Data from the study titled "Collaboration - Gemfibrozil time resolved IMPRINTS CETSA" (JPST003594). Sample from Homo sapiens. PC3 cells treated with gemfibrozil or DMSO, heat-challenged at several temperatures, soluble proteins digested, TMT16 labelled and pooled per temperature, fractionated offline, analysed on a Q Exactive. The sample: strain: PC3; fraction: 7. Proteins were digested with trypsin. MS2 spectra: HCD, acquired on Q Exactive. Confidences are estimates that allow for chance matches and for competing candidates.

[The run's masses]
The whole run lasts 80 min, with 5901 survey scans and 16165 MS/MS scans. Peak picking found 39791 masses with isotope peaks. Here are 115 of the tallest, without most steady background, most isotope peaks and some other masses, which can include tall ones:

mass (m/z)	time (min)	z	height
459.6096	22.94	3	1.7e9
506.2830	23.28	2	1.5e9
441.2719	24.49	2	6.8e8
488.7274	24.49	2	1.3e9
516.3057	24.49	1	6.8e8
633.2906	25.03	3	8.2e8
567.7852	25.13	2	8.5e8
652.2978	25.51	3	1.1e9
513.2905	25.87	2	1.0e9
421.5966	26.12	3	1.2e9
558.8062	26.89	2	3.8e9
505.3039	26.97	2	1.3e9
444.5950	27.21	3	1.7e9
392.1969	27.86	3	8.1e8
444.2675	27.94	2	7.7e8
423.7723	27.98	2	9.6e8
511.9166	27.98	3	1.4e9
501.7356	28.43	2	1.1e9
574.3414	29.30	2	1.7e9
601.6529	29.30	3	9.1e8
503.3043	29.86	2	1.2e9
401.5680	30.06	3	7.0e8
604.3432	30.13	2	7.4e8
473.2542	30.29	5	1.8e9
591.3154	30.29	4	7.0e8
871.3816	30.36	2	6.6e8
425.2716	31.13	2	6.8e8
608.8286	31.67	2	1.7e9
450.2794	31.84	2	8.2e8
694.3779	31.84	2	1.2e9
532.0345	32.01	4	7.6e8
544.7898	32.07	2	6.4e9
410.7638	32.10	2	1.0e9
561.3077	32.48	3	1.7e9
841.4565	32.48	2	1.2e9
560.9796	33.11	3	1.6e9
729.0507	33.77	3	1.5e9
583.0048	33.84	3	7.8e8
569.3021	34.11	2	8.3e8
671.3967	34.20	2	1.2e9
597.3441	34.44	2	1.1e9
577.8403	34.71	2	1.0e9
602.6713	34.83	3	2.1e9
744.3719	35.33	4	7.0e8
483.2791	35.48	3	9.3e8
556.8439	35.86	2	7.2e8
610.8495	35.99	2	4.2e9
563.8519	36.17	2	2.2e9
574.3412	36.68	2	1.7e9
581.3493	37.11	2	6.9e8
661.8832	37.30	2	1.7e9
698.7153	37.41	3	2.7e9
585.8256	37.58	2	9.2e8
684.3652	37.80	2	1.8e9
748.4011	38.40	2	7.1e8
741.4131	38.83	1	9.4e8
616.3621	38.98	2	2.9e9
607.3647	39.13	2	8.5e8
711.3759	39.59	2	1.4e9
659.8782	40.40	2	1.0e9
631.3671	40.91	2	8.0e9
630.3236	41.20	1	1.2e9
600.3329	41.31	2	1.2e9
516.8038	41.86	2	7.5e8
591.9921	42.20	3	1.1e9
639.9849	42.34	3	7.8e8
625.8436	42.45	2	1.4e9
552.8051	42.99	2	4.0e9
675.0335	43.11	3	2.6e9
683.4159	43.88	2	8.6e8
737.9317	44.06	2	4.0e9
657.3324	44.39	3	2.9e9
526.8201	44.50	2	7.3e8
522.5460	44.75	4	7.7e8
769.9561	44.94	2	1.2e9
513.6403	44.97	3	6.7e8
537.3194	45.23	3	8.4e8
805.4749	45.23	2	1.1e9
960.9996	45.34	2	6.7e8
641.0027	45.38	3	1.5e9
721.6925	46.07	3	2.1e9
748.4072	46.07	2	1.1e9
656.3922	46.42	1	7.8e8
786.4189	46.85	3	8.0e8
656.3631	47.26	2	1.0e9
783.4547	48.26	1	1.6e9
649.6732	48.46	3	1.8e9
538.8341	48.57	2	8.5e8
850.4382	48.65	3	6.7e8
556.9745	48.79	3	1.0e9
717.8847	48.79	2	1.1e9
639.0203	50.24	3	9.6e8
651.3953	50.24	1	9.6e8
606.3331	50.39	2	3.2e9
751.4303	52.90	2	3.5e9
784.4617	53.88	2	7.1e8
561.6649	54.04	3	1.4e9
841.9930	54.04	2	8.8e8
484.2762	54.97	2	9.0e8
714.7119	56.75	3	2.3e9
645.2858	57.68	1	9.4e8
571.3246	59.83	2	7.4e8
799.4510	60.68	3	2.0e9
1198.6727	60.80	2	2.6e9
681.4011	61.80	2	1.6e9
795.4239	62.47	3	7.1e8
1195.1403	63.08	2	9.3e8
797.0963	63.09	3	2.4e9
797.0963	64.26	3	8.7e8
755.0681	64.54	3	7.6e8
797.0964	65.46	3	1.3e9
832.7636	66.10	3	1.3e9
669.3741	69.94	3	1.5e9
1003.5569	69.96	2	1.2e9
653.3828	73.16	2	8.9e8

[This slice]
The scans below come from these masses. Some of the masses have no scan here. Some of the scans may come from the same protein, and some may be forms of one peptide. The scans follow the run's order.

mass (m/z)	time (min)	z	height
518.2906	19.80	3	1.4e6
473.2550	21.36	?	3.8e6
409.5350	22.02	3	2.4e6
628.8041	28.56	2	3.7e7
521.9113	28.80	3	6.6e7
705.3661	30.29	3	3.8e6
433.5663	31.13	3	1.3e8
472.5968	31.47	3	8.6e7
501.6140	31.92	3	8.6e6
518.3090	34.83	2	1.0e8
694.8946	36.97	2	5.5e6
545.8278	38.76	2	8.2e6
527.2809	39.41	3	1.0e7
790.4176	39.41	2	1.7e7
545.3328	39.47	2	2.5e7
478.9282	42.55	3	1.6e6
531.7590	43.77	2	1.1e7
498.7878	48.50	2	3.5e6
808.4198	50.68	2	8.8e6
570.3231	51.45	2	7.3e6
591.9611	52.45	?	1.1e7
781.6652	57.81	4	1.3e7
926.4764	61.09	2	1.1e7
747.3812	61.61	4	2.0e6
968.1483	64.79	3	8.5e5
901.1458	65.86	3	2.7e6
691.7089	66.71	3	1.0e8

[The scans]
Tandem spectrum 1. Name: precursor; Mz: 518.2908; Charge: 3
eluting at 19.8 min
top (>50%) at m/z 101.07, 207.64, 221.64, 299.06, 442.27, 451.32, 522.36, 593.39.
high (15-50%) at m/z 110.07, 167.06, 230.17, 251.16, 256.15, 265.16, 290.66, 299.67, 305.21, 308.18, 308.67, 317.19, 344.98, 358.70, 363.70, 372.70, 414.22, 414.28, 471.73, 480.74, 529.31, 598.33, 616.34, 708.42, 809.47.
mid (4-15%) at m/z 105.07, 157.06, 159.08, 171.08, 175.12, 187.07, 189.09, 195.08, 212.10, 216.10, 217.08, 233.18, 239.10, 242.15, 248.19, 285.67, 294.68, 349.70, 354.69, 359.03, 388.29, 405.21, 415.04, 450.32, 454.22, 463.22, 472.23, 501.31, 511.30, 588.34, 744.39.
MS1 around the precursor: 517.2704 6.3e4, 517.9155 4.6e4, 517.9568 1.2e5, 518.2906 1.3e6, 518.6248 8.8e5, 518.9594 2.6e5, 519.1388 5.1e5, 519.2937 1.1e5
Assignment: [TMTpro]-HSSQTDAAK[TMTpro] (firm, 99%)
From: Hematopoietic lineage cell-specific protein (HCLS1, P14317)
Peak identities:
mz,ion
451.32,y1
442.27,b1
522.36,y2
221.64,b1(2+)
593.39,y3
101.07,immonium Q
110.07,immonium H
265.16,b2(2+)
299.67,b3-18(2+)
256.15,b2-18(2+)
414.28,a1
598.33,b3-18
616.34,b3
529.31,b2
305.21,tag ion
480.74,b6(2+)
363.70,b4-18(2+)
708.42,y4
414.22,b5-18(2+)
372.70,b4(2+)
809.47,y5
308.67,b3(2+)
471.73,b6-18(2+)
217.08,int TD
501.31,a2
744.39,b4
472.23,b6-17(2+)
588.34,a3
216.10,int SQ
187.07,int DA
159.08,int DA-28
511.30,b2-18
189.09,int TD-28

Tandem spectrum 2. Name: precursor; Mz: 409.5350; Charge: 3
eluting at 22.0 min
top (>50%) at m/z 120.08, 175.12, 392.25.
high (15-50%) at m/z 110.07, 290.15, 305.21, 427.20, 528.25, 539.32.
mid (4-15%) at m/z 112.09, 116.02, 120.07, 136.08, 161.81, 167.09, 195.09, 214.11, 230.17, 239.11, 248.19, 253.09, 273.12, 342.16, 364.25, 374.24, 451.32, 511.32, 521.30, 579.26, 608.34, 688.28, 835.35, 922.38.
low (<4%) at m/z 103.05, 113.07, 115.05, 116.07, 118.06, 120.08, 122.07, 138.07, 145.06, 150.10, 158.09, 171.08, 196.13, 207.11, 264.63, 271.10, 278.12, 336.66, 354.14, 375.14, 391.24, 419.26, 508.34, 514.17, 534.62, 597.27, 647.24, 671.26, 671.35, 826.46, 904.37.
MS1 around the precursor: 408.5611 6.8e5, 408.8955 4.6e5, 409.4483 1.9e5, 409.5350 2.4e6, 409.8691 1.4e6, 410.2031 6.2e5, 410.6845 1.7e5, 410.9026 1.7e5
Assignment: [TMTpro]-SFC[Carbamidomethyl]THDR (firm, 99%)
From: Thymidine kinase, cytosolic (TK1, P04183)
Peak identities:
mz,ion
120.08,immonium F
392.25,b1
175.12,y1
110.07,immonium H
427.20,y3
528.25,y4
290.15,y2
539.32,b2
305.21,tag ion
214.11,y3(2+)
364.25,a1
688.28,y5
511.32,a2
239.11,int TH
273.12,y2-17
253.09,int HD
521.30,b2-18
112.09,immonium R-17
835.35,y6
158.09,y1-17
671.35,a3
671.26,y5-17
264.63,y4(2+)
514.17,int C[Carbamidomethyl]THD
354.14,int THD

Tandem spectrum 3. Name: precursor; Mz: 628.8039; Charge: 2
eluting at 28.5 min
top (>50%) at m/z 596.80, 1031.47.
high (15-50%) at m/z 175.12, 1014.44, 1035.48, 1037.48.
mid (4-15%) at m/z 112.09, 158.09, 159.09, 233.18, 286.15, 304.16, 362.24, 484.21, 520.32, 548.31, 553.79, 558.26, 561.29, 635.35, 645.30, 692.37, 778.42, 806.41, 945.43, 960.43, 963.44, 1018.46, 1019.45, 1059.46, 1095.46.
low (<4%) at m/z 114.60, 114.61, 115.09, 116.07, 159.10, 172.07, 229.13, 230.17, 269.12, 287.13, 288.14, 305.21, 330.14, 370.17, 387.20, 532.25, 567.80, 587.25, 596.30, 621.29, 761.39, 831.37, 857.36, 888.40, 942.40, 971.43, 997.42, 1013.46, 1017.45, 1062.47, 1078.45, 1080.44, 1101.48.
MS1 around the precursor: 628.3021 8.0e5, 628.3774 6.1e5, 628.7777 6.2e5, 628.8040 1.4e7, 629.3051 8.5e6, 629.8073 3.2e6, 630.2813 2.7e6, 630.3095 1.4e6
Assignment: [TMTpro]-GWSGNM[Oxidation]ER (firm, 99%)
From: Endoplasmin (HSP90B1, P14625) (or a close relative)
Peak identities:
mz,ion
596.80,p-64(2+)
175.12,y1
806.41,b5
304.16,y2
778.42,a5
520.32,a2
362.24,b1
692.37,b4
286.15,y2-18
548.31,b2
158.09,y1-17
635.35,b3
112.09,immonium R-17
159.09,immonium W
645.30,y6-64
558.26,y5-64
305.21,tag ion
387.20,y3-64
287.13,y2-17
831.37,y7-64

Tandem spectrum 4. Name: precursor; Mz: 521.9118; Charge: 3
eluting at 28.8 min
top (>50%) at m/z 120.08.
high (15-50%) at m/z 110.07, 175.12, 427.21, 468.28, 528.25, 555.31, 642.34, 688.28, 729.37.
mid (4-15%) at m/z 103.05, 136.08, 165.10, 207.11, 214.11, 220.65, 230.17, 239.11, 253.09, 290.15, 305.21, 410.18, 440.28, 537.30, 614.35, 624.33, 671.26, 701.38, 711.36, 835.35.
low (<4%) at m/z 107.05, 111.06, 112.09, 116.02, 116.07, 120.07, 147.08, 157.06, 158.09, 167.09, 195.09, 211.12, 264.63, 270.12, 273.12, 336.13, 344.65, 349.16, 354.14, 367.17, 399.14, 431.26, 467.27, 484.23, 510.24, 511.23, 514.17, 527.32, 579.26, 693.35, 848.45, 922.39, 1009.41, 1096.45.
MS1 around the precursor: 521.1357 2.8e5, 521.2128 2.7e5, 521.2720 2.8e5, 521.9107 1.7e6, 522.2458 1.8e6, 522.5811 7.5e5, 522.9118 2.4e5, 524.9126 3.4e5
Relative to scan 2, this peptide measures about 337.13 Da heavier. Recurring here: that scan's y1, y2, y3, y3(2+), y4, y4(2+), y5 and y6. Moved by the same mass: that scan's b1 to 729.37 (b4 here).
Assignment: [TMTpro]-YSSSFC[Carbamidomethyl]THDR (firm, 99%)
From: Thymidine kinase, cytosolic (TK1, P04183)
Peak identities:
mz,ion
120.08,immonium F
175.12,y1
468.28,b1
110.07,immonium H
688.28,y5
528.25,y4
555.31,b2
729.37,b4
642.34,b3
427.21,y3
624.33,b3-18
711.36,b4-18
136.08,immonium Y
305.21,tag ion
290.15,y2
440.28,a1
537.30,b2-18
239.11,int TH
701.38,a4
253.09,int HD
835.35,y6
410.18,y3-17
214.11,y3(2+)
671.26,y5-17
614.35,a3
158.09,y1-17
112.09,immonium R-17
922.39,y7
527.32,a2
511.23,y4-17
273.12,y2-17
1096.45,y9
354.14,int THD
514.17,int C[Carbamidomethyl]THD
211.12,int TH-28
344.65,y5(2+)
336.13,y5-17(2+)
264.63,y4(2+)
510.24,y4-18
399.14,int C[Carbamidomethyl]TH
1009.41,y8

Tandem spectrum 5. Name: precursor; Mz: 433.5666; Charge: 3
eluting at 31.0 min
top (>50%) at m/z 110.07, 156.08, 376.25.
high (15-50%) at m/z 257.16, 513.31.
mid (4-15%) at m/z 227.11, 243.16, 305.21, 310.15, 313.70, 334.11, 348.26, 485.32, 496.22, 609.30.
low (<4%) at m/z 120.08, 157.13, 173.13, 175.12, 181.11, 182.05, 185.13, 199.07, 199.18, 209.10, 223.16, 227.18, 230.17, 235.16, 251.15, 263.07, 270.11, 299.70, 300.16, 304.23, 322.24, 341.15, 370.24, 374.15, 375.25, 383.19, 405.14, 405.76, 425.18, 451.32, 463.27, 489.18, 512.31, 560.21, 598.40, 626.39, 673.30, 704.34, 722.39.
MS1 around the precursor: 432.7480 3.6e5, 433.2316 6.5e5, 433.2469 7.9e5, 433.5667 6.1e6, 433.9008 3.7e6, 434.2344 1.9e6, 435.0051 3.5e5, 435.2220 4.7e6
Assignment: no reliable match

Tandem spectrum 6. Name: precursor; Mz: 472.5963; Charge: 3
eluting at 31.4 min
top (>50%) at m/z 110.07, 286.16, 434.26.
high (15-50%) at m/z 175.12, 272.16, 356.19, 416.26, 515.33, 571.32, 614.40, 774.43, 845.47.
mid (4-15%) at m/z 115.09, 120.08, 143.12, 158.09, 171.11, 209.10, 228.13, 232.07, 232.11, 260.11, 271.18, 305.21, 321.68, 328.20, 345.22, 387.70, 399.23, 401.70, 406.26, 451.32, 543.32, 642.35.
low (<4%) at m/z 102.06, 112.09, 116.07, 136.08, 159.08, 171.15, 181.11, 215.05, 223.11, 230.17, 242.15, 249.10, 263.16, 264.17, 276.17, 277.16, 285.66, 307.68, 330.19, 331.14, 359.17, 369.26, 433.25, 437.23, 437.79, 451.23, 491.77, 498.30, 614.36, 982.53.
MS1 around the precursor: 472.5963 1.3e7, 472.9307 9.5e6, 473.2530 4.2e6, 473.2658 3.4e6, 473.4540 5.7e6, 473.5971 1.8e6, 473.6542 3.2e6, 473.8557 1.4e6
Assignment: [TMTpro]-EHAC[Carbamidomethyl]VVAGLR (firm, 99%)
From: Prostamide/prostaglandin F synthase (PRXL2B, Q8TBF2)
Peak identities:
mz,ion
110.07,immonium H
434.26,b1
286.16,b2(2+)
515.33,y5
175.12,y1
774.43,y7
614.40,y6
416.26,y4
571.32,b2
845.47,y8
232.11,int C[Carbamidomethyl]V-28
321.68,b3(2+)
401.70,b4(2+)
406.26,a1
158.09,y1-17
642.35,b3
305.21,tag ion
399.23,y4-17
345.22,y3
232.07,int AC[Carbamidomethyl]
328.20,y3-17
260.11,int C[Carbamidomethyl]V
543.32,a2
143.12,int VA-28
171.11,int VA
271.18,y2-17
209.10,int HA
228.13,int VAG
112.09,immonium R-17
331.14,int AC[Carbamidomethyl]V
102.06,immonium E
982.53,y9
498.30,y5-17
359.17,int C[Carbamidomethyl]VV
277.16,b2-18(2+)
242.15,int AGL
451.23,b5(2+)
181.11,int HA-28
614.36,a3
491.77,y9(2+)

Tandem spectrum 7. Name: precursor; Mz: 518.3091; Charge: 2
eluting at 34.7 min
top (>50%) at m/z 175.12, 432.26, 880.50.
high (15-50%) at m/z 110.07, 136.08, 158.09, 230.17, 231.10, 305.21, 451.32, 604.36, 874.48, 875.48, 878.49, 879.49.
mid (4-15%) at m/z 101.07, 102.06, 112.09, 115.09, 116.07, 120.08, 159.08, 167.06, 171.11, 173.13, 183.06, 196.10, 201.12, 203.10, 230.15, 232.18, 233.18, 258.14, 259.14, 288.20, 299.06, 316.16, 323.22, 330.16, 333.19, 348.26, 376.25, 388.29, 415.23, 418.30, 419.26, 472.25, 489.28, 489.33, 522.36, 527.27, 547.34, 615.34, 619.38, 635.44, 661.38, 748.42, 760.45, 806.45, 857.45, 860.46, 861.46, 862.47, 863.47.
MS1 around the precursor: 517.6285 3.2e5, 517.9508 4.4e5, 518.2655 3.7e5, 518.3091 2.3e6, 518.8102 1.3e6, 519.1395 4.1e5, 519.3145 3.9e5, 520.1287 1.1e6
Assignment: [TMTpro]-AIDVGTR (firm, 99%)
From: Isoform 3 of Endothelial differentiation-related factor 1 (EDF1, O60869-3)
Peak identities:
mz,ion
432.26,y4
175.12,y1
604.36,b3
158.09,y1-17
305.21,tag ion
112.09,immonium R-17
376.25,b1
259.14,y2-17
316.16,y3-17
415.23,y4-17
333.19,y3
489.33,b2
258.14,int VGT
348.26,a1
760.45,b5

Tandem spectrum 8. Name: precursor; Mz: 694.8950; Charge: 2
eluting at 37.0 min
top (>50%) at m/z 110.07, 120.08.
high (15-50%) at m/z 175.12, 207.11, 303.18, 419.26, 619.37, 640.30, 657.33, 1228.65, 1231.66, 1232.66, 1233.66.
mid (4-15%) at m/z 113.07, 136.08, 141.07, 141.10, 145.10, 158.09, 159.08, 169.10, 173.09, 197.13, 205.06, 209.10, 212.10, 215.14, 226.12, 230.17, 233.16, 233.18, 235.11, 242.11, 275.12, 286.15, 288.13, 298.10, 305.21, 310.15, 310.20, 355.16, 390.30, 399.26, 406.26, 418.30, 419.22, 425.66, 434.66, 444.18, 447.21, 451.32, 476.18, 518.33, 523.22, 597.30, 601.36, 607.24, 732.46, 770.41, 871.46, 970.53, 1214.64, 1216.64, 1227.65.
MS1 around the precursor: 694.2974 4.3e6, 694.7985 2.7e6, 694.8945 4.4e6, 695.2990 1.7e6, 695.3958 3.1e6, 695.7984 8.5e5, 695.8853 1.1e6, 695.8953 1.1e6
Assignment: [TMTpro]-NVTLPAGEQR (firm, 99%)
From: Lamina-associated polypeptide 2, isoform alpha (TMPO, P42166)
Peak identities:
mz,ion
303.18,y2
175.12,y1
657.33,y6
640.30,y6-17
619.37,b3
419.26,b1
305.21,tag ion
732.46,b4
871.46,y8
518.33,b2
770.41,y7
355.16,int PAGE
286.15,y2-17
970.53,y9
158.09,y1-17
226.12,int PAG
601.36,b3-18

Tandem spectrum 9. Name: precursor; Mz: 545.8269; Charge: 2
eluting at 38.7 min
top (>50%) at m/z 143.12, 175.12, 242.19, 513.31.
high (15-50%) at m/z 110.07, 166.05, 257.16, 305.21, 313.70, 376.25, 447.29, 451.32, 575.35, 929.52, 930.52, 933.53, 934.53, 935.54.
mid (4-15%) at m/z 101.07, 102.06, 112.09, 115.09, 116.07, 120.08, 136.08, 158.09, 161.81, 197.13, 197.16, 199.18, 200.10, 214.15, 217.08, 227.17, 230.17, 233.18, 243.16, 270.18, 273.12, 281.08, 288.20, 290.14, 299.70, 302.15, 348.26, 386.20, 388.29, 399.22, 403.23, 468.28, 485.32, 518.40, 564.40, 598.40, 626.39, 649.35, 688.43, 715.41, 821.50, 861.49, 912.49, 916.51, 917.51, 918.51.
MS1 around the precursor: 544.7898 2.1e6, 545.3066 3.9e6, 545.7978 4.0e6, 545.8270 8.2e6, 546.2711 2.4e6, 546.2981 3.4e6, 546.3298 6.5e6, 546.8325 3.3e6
Assignment: [TMTpro]-AAQILDR (good, 90%)
From: tRNA wybutosine-synthesizing protein 5 (TYW5, A2RUC4)
Peak identities:
mz,ion
175.12,y1
376.25,b1
575.35,b3
305.21,tag ion
447.29,b2
158.09,y1-17
688.43,b4
273.12,y2-17
101.07,immonium Q
112.09,immonium R-17
386.20,y3-17
403.23,y3
348.26,a1
290.14,y2
715.41,y6

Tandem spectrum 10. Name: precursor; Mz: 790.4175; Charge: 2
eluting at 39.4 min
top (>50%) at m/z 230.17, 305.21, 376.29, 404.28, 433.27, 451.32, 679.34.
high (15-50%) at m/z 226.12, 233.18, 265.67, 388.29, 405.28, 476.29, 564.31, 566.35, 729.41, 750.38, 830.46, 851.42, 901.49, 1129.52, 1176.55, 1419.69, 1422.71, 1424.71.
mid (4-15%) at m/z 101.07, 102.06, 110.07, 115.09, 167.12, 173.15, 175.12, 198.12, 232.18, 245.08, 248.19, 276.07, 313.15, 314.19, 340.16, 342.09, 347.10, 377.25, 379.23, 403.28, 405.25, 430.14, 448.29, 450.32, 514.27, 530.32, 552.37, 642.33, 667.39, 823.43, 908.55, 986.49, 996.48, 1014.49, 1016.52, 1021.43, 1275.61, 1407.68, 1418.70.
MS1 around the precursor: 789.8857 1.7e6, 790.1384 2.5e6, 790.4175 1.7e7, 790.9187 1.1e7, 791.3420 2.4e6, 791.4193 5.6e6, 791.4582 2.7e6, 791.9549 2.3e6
Assignment: [TMTpro]-VC[Carbamidomethyl]DATYDK[TMTpro] (firm, 99%)
From: Protein tyrosine phosphatase type IVA 2 (PTP4A2, Q12974)
Peak identities:
mz,ion
451.32,y1
679.34,b3
404.28,b1
305.21,tag ion
376.29,a1
851.42,b5
729.41,y3
1129.52,b7
750.38,b4
901.49,y5
566.35,y2
1176.55,y7
564.31,b2
830.46,y4
276.07,int C[Carbamidomethyl]D
1014.49,b6
347.10,int C[Carbamidomethyl]DA
1016.52,y6
823.43,a5
996.48,b6-18
986.49,a6

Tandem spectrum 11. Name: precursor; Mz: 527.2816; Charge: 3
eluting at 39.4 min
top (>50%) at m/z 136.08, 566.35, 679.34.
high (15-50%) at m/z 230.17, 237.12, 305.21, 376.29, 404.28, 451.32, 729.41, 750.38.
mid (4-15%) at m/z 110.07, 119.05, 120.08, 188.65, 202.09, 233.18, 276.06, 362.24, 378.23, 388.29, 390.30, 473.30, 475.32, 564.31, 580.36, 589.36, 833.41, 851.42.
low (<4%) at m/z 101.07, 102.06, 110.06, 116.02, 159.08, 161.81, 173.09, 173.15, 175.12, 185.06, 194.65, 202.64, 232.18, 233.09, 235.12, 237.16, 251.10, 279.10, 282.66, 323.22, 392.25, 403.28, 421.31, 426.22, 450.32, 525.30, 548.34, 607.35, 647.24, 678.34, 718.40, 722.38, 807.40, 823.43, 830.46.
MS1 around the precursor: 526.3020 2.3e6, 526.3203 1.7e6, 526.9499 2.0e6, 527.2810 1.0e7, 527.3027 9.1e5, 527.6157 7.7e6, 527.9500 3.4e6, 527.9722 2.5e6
Same neutral mass as scan 10, at another charge and at about the same time. The peaks in common include scan 10's b2, b3, b4, b5, y1, y2, y3 and y4.
Assignment: [TMTpro]-VC[Carbamidomethyl]DATYDK[TMTpro] (firm, 99%)
From: Protein tyrosine phosphatase type IVA 2 (PTP4A2, Q12974)
Peak identities:
mz,ion
136.08,immonium Y
679.34,b3
566.35,y2
404.28,b1
451.32,y1
305.21,tag ion
750.38,b4
376.29,a1
729.41,y3
833.41,b5-18
564.31,b2
276.06,int C[Carbamidomethyl]D
851.42,b5
251.10,int YD-28
830.46,y4
173.09,int AT
722.38,a4
279.10,int YD
548.34,y2-18
823.43,a5

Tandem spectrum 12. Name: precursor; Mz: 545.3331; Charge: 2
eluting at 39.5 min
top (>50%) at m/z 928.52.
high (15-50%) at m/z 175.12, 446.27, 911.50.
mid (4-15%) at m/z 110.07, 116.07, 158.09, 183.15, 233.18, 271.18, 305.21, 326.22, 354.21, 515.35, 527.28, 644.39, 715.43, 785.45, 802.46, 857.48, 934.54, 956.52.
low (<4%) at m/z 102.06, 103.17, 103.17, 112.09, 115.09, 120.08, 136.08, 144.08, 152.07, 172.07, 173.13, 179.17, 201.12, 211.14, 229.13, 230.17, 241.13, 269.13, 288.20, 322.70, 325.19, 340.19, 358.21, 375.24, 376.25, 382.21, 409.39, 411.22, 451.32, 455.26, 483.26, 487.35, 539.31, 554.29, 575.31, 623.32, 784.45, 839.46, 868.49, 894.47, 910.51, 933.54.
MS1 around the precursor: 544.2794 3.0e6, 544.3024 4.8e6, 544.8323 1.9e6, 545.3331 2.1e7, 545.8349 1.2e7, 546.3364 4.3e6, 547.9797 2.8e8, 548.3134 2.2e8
Assignment: [TMTpro]-PIEASIR (firm, 98%)
From: Annexin A6 (ANXA6, P08133)
Peak identities:
mz,ion
175.12,y1
446.27,y4
644.39,b3
515.35,b2
305.21,tag ion
715.43,b4
802.46,b5
271.18,y2-17
158.09,y1-17
102.06,immonium E
784.45,b5-18
288.20,y2
112.09,immonium R-17
487.35,a2
575.31,y5
375.24,y3
358.21,y3-17

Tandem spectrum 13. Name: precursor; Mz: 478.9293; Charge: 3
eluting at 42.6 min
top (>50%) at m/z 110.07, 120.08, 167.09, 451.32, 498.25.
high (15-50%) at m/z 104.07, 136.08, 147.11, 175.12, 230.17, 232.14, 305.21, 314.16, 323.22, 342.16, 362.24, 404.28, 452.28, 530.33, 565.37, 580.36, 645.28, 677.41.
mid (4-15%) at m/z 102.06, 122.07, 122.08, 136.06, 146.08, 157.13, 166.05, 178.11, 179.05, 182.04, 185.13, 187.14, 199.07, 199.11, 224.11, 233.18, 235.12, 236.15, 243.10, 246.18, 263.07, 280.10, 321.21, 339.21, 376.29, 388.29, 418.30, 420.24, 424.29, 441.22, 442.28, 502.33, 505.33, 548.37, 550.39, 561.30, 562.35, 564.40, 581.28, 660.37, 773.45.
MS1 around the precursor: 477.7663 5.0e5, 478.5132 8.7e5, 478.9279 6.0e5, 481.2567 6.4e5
Assignment: no reliable match

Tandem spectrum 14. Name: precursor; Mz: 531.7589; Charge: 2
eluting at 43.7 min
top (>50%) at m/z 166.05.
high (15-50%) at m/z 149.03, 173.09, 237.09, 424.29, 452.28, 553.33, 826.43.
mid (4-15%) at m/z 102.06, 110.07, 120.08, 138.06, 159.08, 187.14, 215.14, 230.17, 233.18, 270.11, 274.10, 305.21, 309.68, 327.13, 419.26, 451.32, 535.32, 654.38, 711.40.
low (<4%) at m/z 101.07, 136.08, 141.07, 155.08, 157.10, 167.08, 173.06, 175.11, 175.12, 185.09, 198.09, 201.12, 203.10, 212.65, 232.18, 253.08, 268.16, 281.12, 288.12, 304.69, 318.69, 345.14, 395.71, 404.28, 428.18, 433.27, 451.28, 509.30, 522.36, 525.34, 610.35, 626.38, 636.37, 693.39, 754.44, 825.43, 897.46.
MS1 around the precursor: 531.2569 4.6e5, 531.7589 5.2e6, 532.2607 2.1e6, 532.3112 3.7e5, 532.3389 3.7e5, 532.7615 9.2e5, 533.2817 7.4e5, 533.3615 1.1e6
Assignment: [TMTpro]-FTTGDAM[Oxidation] (firm, 99%)
From: Coactosin-like protein (COTL1, Q14019)
Peak identities:
mz,ion
166.05,y1
826.43,b5
452.28,b1
173.09,y2-64
237.09,y2
553.33,b2
424.29,a1
305.21,tag ion
120.08,immonium F
535.32,b2-18
654.38,b3
711.40,b4
102.06,y1-64
159.08,int TG
274.10,int TGD
636.37,b3-18
525.34,a2
141.07,int TG-18
626.38,a3
185.09,int TT-18
288.12,y3-64
897.46,b6
345.14,y4-64
203.10,int TT
693.39,b4-18
173.06,int GD
175.11,int TT-28

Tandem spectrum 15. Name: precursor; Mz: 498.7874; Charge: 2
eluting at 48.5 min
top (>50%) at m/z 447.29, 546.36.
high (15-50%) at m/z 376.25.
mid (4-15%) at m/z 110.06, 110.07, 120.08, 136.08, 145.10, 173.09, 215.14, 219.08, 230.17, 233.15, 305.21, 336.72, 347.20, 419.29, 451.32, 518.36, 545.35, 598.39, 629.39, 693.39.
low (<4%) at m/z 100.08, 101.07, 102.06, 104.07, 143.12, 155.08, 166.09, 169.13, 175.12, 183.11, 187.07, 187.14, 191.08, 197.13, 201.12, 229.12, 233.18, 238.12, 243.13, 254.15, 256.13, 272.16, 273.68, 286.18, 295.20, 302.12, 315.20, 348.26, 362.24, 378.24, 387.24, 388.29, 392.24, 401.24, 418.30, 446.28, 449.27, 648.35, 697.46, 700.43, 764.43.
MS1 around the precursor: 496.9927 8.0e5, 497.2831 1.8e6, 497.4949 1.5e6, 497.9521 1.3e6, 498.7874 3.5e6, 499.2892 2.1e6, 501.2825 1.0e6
Assignment: [TMTpro]-AAVM[Oxidation]ATL (good, 95%)
From: Methylthioribulose-1-phosphate dehydratase (APIP, Q96GX9)
Peak identities:
mz,ion
546.36,b3
447.29,b2
376.25,b1
693.39,b4
518.36,a3
629.39,b4-64
233.15,y2
173.09,int AT
305.21,tag ion
215.14,y2-18
145.10,int AT-28
219.08,int M[Oxidation]A
419.29,a2
155.08,int AT-18
348.26,a1
286.18,y3-18
191.08,int M[Oxidation]A-28
700.43,b5-64
764.43,b5

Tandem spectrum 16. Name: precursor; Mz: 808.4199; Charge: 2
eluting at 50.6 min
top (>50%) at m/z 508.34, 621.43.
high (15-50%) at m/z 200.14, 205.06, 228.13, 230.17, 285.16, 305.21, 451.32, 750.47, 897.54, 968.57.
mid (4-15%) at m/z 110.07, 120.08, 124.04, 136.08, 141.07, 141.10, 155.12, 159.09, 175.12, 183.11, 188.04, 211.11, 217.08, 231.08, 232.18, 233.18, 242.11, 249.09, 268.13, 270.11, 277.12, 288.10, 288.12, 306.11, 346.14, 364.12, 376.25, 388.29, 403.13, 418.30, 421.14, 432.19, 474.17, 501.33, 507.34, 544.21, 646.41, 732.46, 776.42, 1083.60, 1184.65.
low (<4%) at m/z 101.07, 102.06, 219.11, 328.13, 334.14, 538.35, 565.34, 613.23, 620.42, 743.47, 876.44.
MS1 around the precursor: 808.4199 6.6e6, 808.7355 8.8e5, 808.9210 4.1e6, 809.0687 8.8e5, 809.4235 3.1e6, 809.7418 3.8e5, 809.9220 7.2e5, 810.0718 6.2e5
Assignment: NLGM[Oxidation]TDAFELGK[TMTpro] (firm, 99%)
From: Serpin B6 (SERPINB6, P35237)
Peak identities:
mz,ion
508.34,y2
621.43,y3
228.13,b2
750.47,y4
200.14,a2
451.32,y1
897.54,y5
285.16,b3
205.06,int GM[Oxidation]
968.57,y6
305.21,tag ion
120.08,immonium F
732.46,y4-18
211.11,b2-17
1083.60,y7
421.14,int GM[Oxidation]TD
1184.65,y8
249.09,int M[Oxidation]T
306.11,int GM[Oxidation]T
268.13,b3-17
432.19,b4
288.10,int GM[Oxidation]T-18
288.12,int TDA
277.12,int FE
776.42,p-64(2+)
364.12,int M[Oxidation]TD
217.08,int TD
270.11,int TDA-18
231.08,int M[Oxidation]T-18
219.11,int AF
334.14,int DAF
102.06,immonium E

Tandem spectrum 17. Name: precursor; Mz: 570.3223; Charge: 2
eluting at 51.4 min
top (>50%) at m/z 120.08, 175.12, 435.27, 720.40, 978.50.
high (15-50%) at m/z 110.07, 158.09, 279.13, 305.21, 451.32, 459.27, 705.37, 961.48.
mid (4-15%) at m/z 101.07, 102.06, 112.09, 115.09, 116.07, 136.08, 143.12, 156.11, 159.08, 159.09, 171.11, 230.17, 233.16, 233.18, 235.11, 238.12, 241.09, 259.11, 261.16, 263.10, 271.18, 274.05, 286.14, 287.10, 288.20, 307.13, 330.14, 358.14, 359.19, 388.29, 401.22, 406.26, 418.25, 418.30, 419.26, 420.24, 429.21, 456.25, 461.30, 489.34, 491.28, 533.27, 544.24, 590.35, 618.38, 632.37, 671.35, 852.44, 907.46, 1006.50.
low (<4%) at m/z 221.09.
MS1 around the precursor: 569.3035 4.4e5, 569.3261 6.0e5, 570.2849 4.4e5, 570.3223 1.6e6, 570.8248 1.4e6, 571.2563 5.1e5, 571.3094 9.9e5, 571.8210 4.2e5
Assignment: [TMTpro]-DAVDFLR (firm, 99%)
From: Epidermal growth factor receptor kinase substrate 8-like protein 2 (EPS8L2, Q9H6S3)
Peak identities:
mz,ion
435.27,y3
175.12,y1
120.08,immonium F
720.40,y6
705.37,b4
305.21,tag ion
158.09,y1-17
420.24,b1
491.28,b2
233.16,int FL-28
271.18,y2-17
852.44,b5
286.14,int AVD
590.35,b3
263.10,int DF
288.20,y2
112.09,immonium R-17
418.25,y3-17
261.16,int FL
143.12,int AV-28
235.11,int DF-28
533.27,y4-17
171.11,int AV

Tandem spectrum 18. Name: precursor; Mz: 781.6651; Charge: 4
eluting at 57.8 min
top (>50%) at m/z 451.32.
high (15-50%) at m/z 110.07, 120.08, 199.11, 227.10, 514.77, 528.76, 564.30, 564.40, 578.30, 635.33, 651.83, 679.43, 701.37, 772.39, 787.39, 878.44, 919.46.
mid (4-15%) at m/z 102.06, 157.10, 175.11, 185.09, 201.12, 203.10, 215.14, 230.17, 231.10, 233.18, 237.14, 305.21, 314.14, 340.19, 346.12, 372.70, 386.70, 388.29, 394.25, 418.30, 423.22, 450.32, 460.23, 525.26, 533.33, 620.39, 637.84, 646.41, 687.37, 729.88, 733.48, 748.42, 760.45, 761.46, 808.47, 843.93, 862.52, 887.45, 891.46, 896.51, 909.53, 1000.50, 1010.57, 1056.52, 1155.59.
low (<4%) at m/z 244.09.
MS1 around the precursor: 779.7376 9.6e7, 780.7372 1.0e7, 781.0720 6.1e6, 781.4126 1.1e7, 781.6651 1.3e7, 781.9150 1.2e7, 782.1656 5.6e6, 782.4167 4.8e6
Assignment: [TMTpro]-SQDHFHVFVGDLSPEITTEDIK[TMTpro] via the M+1 peak (firm, 99%)
From: Cytotoxic granule associated RNA binding protein TIA1 (TIA1, P31483)
Peak identities:
mz,ion
451.32,y1
528.76,b6(2+)
227.10,int PE
787.39,b11(2+)
578.30,b7(2+)
564.40,y2
679.43,y3
651.83,b8(2+)
110.07,immonium H
878.44,b13-18(2+)
199.11,int PE-28
701.37,b9(2+)
635.33,b3
120.08,immonium F
919.46,b5
772.39,b4
808.47,y4
185.09,int SP
887.45,b13(2+)
386.70,b4(2+)
305.21,tag ion
843.93,b12(2+)
203.10,int TT
909.53,y5
460.23,b5(2+)
102.06,immonium E
340.19,int PEI
1056.52,b6
314.14,int SPE
1010.57,y6
346.12,int TED
525.26,b11(3+)
1000.50,b15(2+)
215.14,int IT
157.10,int VG
201.12,int LS
1155.59,b7
231.10,int TE
729.88,b10(2+)
237.14,int HV
175.11,int TT-28
244.09,int QD

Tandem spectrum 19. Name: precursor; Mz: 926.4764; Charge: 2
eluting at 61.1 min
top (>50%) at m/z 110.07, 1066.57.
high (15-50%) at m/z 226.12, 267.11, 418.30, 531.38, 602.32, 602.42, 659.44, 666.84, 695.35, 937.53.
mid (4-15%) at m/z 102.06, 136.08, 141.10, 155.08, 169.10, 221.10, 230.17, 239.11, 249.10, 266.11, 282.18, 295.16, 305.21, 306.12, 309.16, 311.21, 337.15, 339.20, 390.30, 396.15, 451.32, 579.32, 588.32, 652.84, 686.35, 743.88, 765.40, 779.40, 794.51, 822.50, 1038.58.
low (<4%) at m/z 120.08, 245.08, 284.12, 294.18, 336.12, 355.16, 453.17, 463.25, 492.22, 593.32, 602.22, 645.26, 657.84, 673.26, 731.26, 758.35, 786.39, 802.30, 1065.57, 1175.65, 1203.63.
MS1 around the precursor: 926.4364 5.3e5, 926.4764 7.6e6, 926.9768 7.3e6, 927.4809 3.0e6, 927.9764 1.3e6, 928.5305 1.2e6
Assignment: none found

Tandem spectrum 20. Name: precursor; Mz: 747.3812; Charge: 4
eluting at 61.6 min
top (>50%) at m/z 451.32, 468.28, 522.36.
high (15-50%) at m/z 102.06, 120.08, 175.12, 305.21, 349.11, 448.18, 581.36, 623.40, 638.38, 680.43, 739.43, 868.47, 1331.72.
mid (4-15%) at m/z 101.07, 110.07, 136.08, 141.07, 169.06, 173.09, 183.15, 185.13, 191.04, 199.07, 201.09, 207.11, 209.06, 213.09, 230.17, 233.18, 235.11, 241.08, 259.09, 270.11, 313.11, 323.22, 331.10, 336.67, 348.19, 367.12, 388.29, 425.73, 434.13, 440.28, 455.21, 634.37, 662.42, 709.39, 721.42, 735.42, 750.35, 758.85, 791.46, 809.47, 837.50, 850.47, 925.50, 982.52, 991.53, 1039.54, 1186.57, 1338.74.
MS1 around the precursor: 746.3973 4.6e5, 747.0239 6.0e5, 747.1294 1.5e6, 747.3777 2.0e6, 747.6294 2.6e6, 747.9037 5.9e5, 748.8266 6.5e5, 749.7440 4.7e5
Assignment: [TMTpro]-YIGTEGGGM[Oxidation]DQSISFLAEEGTAK[TMTpro] via the M+1 peak (firm, 99%)
From: N-acetylgalactosamine kinase (GALK2, Q01415)
Peak identities:
mz,ion
451.32,y1
522.36,y2
468.28,b1
120.08,immonium F
581.36,b2
680.43,y4
868.47,b5
638.38,b3
102.06,immonium E
739.43,b4
305.21,tag ion
623.40,y3
662.42,y4-18
1039.54,b8
925.50,b6
721.42,b4-18
982.52,b7
201.09,int AE
440.28,a1
173.09,int TA
235.11,int SF
809.47,y5
207.11,int SF-28
136.08,immonium Y
791.46,y5-18
348.19,int ISF
241.08,int EE-18
991.53,y7-18
101.07,immonium Q
259.09,int EE
1186.57,b9
850.47,b5-18
185.13,int LA

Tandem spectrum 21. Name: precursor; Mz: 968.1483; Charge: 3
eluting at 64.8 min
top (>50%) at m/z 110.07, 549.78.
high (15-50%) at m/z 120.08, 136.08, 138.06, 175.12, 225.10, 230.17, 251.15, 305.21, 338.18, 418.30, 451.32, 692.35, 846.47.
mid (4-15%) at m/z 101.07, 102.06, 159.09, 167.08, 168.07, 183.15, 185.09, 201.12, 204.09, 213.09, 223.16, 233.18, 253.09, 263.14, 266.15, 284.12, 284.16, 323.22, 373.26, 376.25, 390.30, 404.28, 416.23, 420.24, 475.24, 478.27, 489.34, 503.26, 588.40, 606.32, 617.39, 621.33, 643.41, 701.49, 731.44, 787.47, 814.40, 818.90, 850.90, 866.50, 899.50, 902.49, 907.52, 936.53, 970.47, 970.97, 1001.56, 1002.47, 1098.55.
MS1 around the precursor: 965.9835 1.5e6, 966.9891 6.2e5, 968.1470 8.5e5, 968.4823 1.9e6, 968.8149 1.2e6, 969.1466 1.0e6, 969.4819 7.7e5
Assignment: [TMTpro]-IAQNDHDLGDM[Oxidation]STVADPSVISHLF (good, 90%)
From: Acetyl-coenzyme A synthetase, cytoplasmic (ACSS2, Q9NR19)
Peak identities:
mz,ion
110.07,immonium H
549.78,b7(2+)
225.10,int SH
846.47,b5
120.08,immonium F
692.35,b10(2+)
418.30,b1
338.18,int ISH
305.21,tag ion
251.15,int HL
899.50,y8
416.23,y3
489.34,b2
1002.47,b16(2+)
223.16,int HL-28
185.09,int PS
617.39,b3
503.26,y4
213.09,int DP
1098.55,b7
266.15,int PSV-18
167.08,int PS-18
850.90,b13-18(2+)
390.30,a1
606.32,b8(2+)
101.07,immonium Q
201.12,int TV
253.09,int DH
284.16,int PSV
621.33,int PSVISH
731.44,b4
284.12,int ADP

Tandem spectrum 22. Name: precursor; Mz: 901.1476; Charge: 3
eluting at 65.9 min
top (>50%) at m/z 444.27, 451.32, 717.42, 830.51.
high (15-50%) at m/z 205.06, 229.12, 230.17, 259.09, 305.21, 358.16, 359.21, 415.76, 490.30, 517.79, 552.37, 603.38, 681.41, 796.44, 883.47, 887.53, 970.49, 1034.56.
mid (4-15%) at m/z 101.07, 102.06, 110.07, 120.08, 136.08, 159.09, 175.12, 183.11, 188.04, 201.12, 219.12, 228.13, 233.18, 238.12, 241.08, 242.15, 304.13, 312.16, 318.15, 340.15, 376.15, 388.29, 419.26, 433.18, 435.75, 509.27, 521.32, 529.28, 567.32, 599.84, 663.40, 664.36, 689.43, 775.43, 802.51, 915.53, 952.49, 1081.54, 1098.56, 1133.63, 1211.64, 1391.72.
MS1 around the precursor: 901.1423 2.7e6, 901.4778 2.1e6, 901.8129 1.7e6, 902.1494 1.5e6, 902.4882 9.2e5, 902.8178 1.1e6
Assignment: [TMTpro]-NALNIGM[Oxidation]VEEVLQSSDETK[TMTpro] (firm, 99%)
From: Ethylmalonyl-CoA decarboxylase (ECHDC1, Q9NTX5)
Peak identities:
mz,ion
717.42,b4
830.51,b5
451.32,y1
603.38,b3
887.53,b6
552.37,y2
1034.56,b7
970.49,y6
490.30,b2
883.47,y5
205.06,int GM[Oxidation]
681.41,y3
229.12,int VE
358.16,int VEE
259.09,int EE
305.21,tag ion
796.44,y4
419.26,b1
1098.56,y7
802.51,a5
1133.63,b8
201.12,int VE-28
304.13,int GM[Oxidation]V
242.15,int LQ
102.06,immonium E
101.07,immonium Q
1081.54,y7-17
318.15,int IGM[Oxidation]
376.15,int M[Oxidation]VE
1211.64,y8
663.40,y3-18
433.18,int GM[Oxidation]VE
1391.72,b10
241.08,int EE-18
340.15,int VEE-18
689.43,a4
228.13,int LN
952.49,y6-18

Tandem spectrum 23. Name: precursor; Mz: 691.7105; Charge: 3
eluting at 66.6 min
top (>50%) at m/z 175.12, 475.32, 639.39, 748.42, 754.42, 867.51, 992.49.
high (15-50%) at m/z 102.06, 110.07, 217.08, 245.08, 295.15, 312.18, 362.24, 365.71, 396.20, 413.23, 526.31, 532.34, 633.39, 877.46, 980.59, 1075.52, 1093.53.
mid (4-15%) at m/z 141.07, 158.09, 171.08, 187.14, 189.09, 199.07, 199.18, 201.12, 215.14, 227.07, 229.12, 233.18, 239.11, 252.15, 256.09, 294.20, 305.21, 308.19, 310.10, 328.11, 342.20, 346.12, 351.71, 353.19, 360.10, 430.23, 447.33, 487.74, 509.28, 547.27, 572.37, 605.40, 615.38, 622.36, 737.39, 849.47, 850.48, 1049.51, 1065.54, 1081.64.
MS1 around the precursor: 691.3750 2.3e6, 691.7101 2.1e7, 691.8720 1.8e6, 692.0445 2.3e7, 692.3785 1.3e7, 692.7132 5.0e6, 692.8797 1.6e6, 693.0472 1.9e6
Assignment: [TMTpro]-GLGTDEDTIIDIITHR (firm, 99%)
From: Annexin A6 (ANXA6, P08133)
Peak identities:
mz,ion
867.51,y7
754.42,y6
639.39,y5
748.42,b5
475.32,b2
175.12,y1
992.49,b7
532.34,b3
633.39,b4
526.31,y4
1075.52,b8-18
362.24,b1
413.23,y3
1093.53,b8
217.08,int TD
245.08,int DE
102.06,immonium E
877.46,b6
110.07,immonium H
980.59,y8
396.20,y3-17
295.15,y2-17
312.18,y2
239.11,int TH
187.14,int TI-28
199.07,int TD-18
342.20,int IID
447.33,a2
229.12,int ID
1081.64,y9
201.12,int ID-28
227.07,int DE-18
360.10,int DED
328.11,int TDE-18
737.39,y6-17
215.14,int TI
615.38,b4-18
158.09,y1-17
850.48,y7-17
305.21,tag ion
605.40,a4
189.09,int TD-28
849.47,a6
1065.54,a8
346.12,int TDE

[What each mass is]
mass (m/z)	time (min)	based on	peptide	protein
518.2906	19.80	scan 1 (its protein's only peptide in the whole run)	[TMTpro]-HSSQTDAAK[TMTpro]	HCLS1 (rests on one peptide)
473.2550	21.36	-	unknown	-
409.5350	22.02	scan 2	[TMTpro]-SFC[Carbamidomethyl]THDR	TK1
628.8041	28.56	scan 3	[TMTpro]-GWSGNM[Oxidation]ER	HSP90B1 (or a close relative)
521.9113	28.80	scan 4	[TMTpro]-YSSSFC[Carbamidomethyl]THDR	TK1
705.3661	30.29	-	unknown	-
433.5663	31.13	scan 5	unknown	-
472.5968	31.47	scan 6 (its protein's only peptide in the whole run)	[TMTpro]-EHAC[Carbamidomethyl]VVAGLR	PRXL2B (rests on one peptide)
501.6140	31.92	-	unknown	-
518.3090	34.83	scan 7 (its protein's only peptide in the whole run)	[TMTpro]-AIDVGTR	EDF1 (rests on one peptide)
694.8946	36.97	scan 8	[TMTpro]-NVTLPAGEQR	TMPO
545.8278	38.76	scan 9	[TMTpro]-AAQILDR	TYW5
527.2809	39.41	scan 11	[TMTpro]-VC[Carbamidomethyl]DATYDK[TMTpro]	PTP4A2
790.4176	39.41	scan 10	[TMTpro]-VC[Carbamidomethyl]DATYDK[TMTpro]	PTP4A2
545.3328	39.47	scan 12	[TMTpro]-PIEASIR	ANXA6
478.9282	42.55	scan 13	unknown	-
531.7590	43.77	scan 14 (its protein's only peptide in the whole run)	[TMTpro]-FTTGDAM[Oxidation]	COTL1 (rests on one peptide)
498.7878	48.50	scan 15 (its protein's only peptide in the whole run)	[TMTpro]-AAVM[Oxidation]ATL	APIP (rests on one peptide)
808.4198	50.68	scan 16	NLGM[Oxidation]TDAFELGK[TMTpro]	SERPINB6
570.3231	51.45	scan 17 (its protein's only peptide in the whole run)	[TMTpro]-DAVDFLR	EPS8L2 (rests on one peptide)
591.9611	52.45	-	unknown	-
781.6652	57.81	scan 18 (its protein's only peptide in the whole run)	[TMTpro]-SQDHFHVFVGDLSPEITTEDIK[TMTpro] via the M+1 peak	TIA1 (rests on one peptide)
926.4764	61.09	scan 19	unknown	-
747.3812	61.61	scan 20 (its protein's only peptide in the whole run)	[TMTpro]-YIGTEGGGM[Oxidation]DQSISFLAEEGTAK[TMTpro] via the M+1 peak	GALK2 (rests on one peptide)
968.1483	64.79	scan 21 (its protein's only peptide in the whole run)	[TMTpro]-IAQNDHDLGDM[Oxidation]STVADPSVISHLF	ACSS2 (rests on one peptide)
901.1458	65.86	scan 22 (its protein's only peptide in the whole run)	[TMTpro]-NALNIGM[Oxidation]VEEVLQSSDETK[TMTpro]	ECHDC1 (rests on one peptide)
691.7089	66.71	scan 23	[TMTpro]-GLGTDEDTIIDIITHR	ANXA6

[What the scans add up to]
- Scans 2 and 4: 2 peptides of Thymidine kinase, cytosolic (TK1, P04183). These scans cover residues 61-70 of its 234 residues.
- Scans 12 and 23: 2 peptides of Annexin A6 (ANXA6, P08133). These scans cover residues 225-231 and 378-393 of its 673 residues.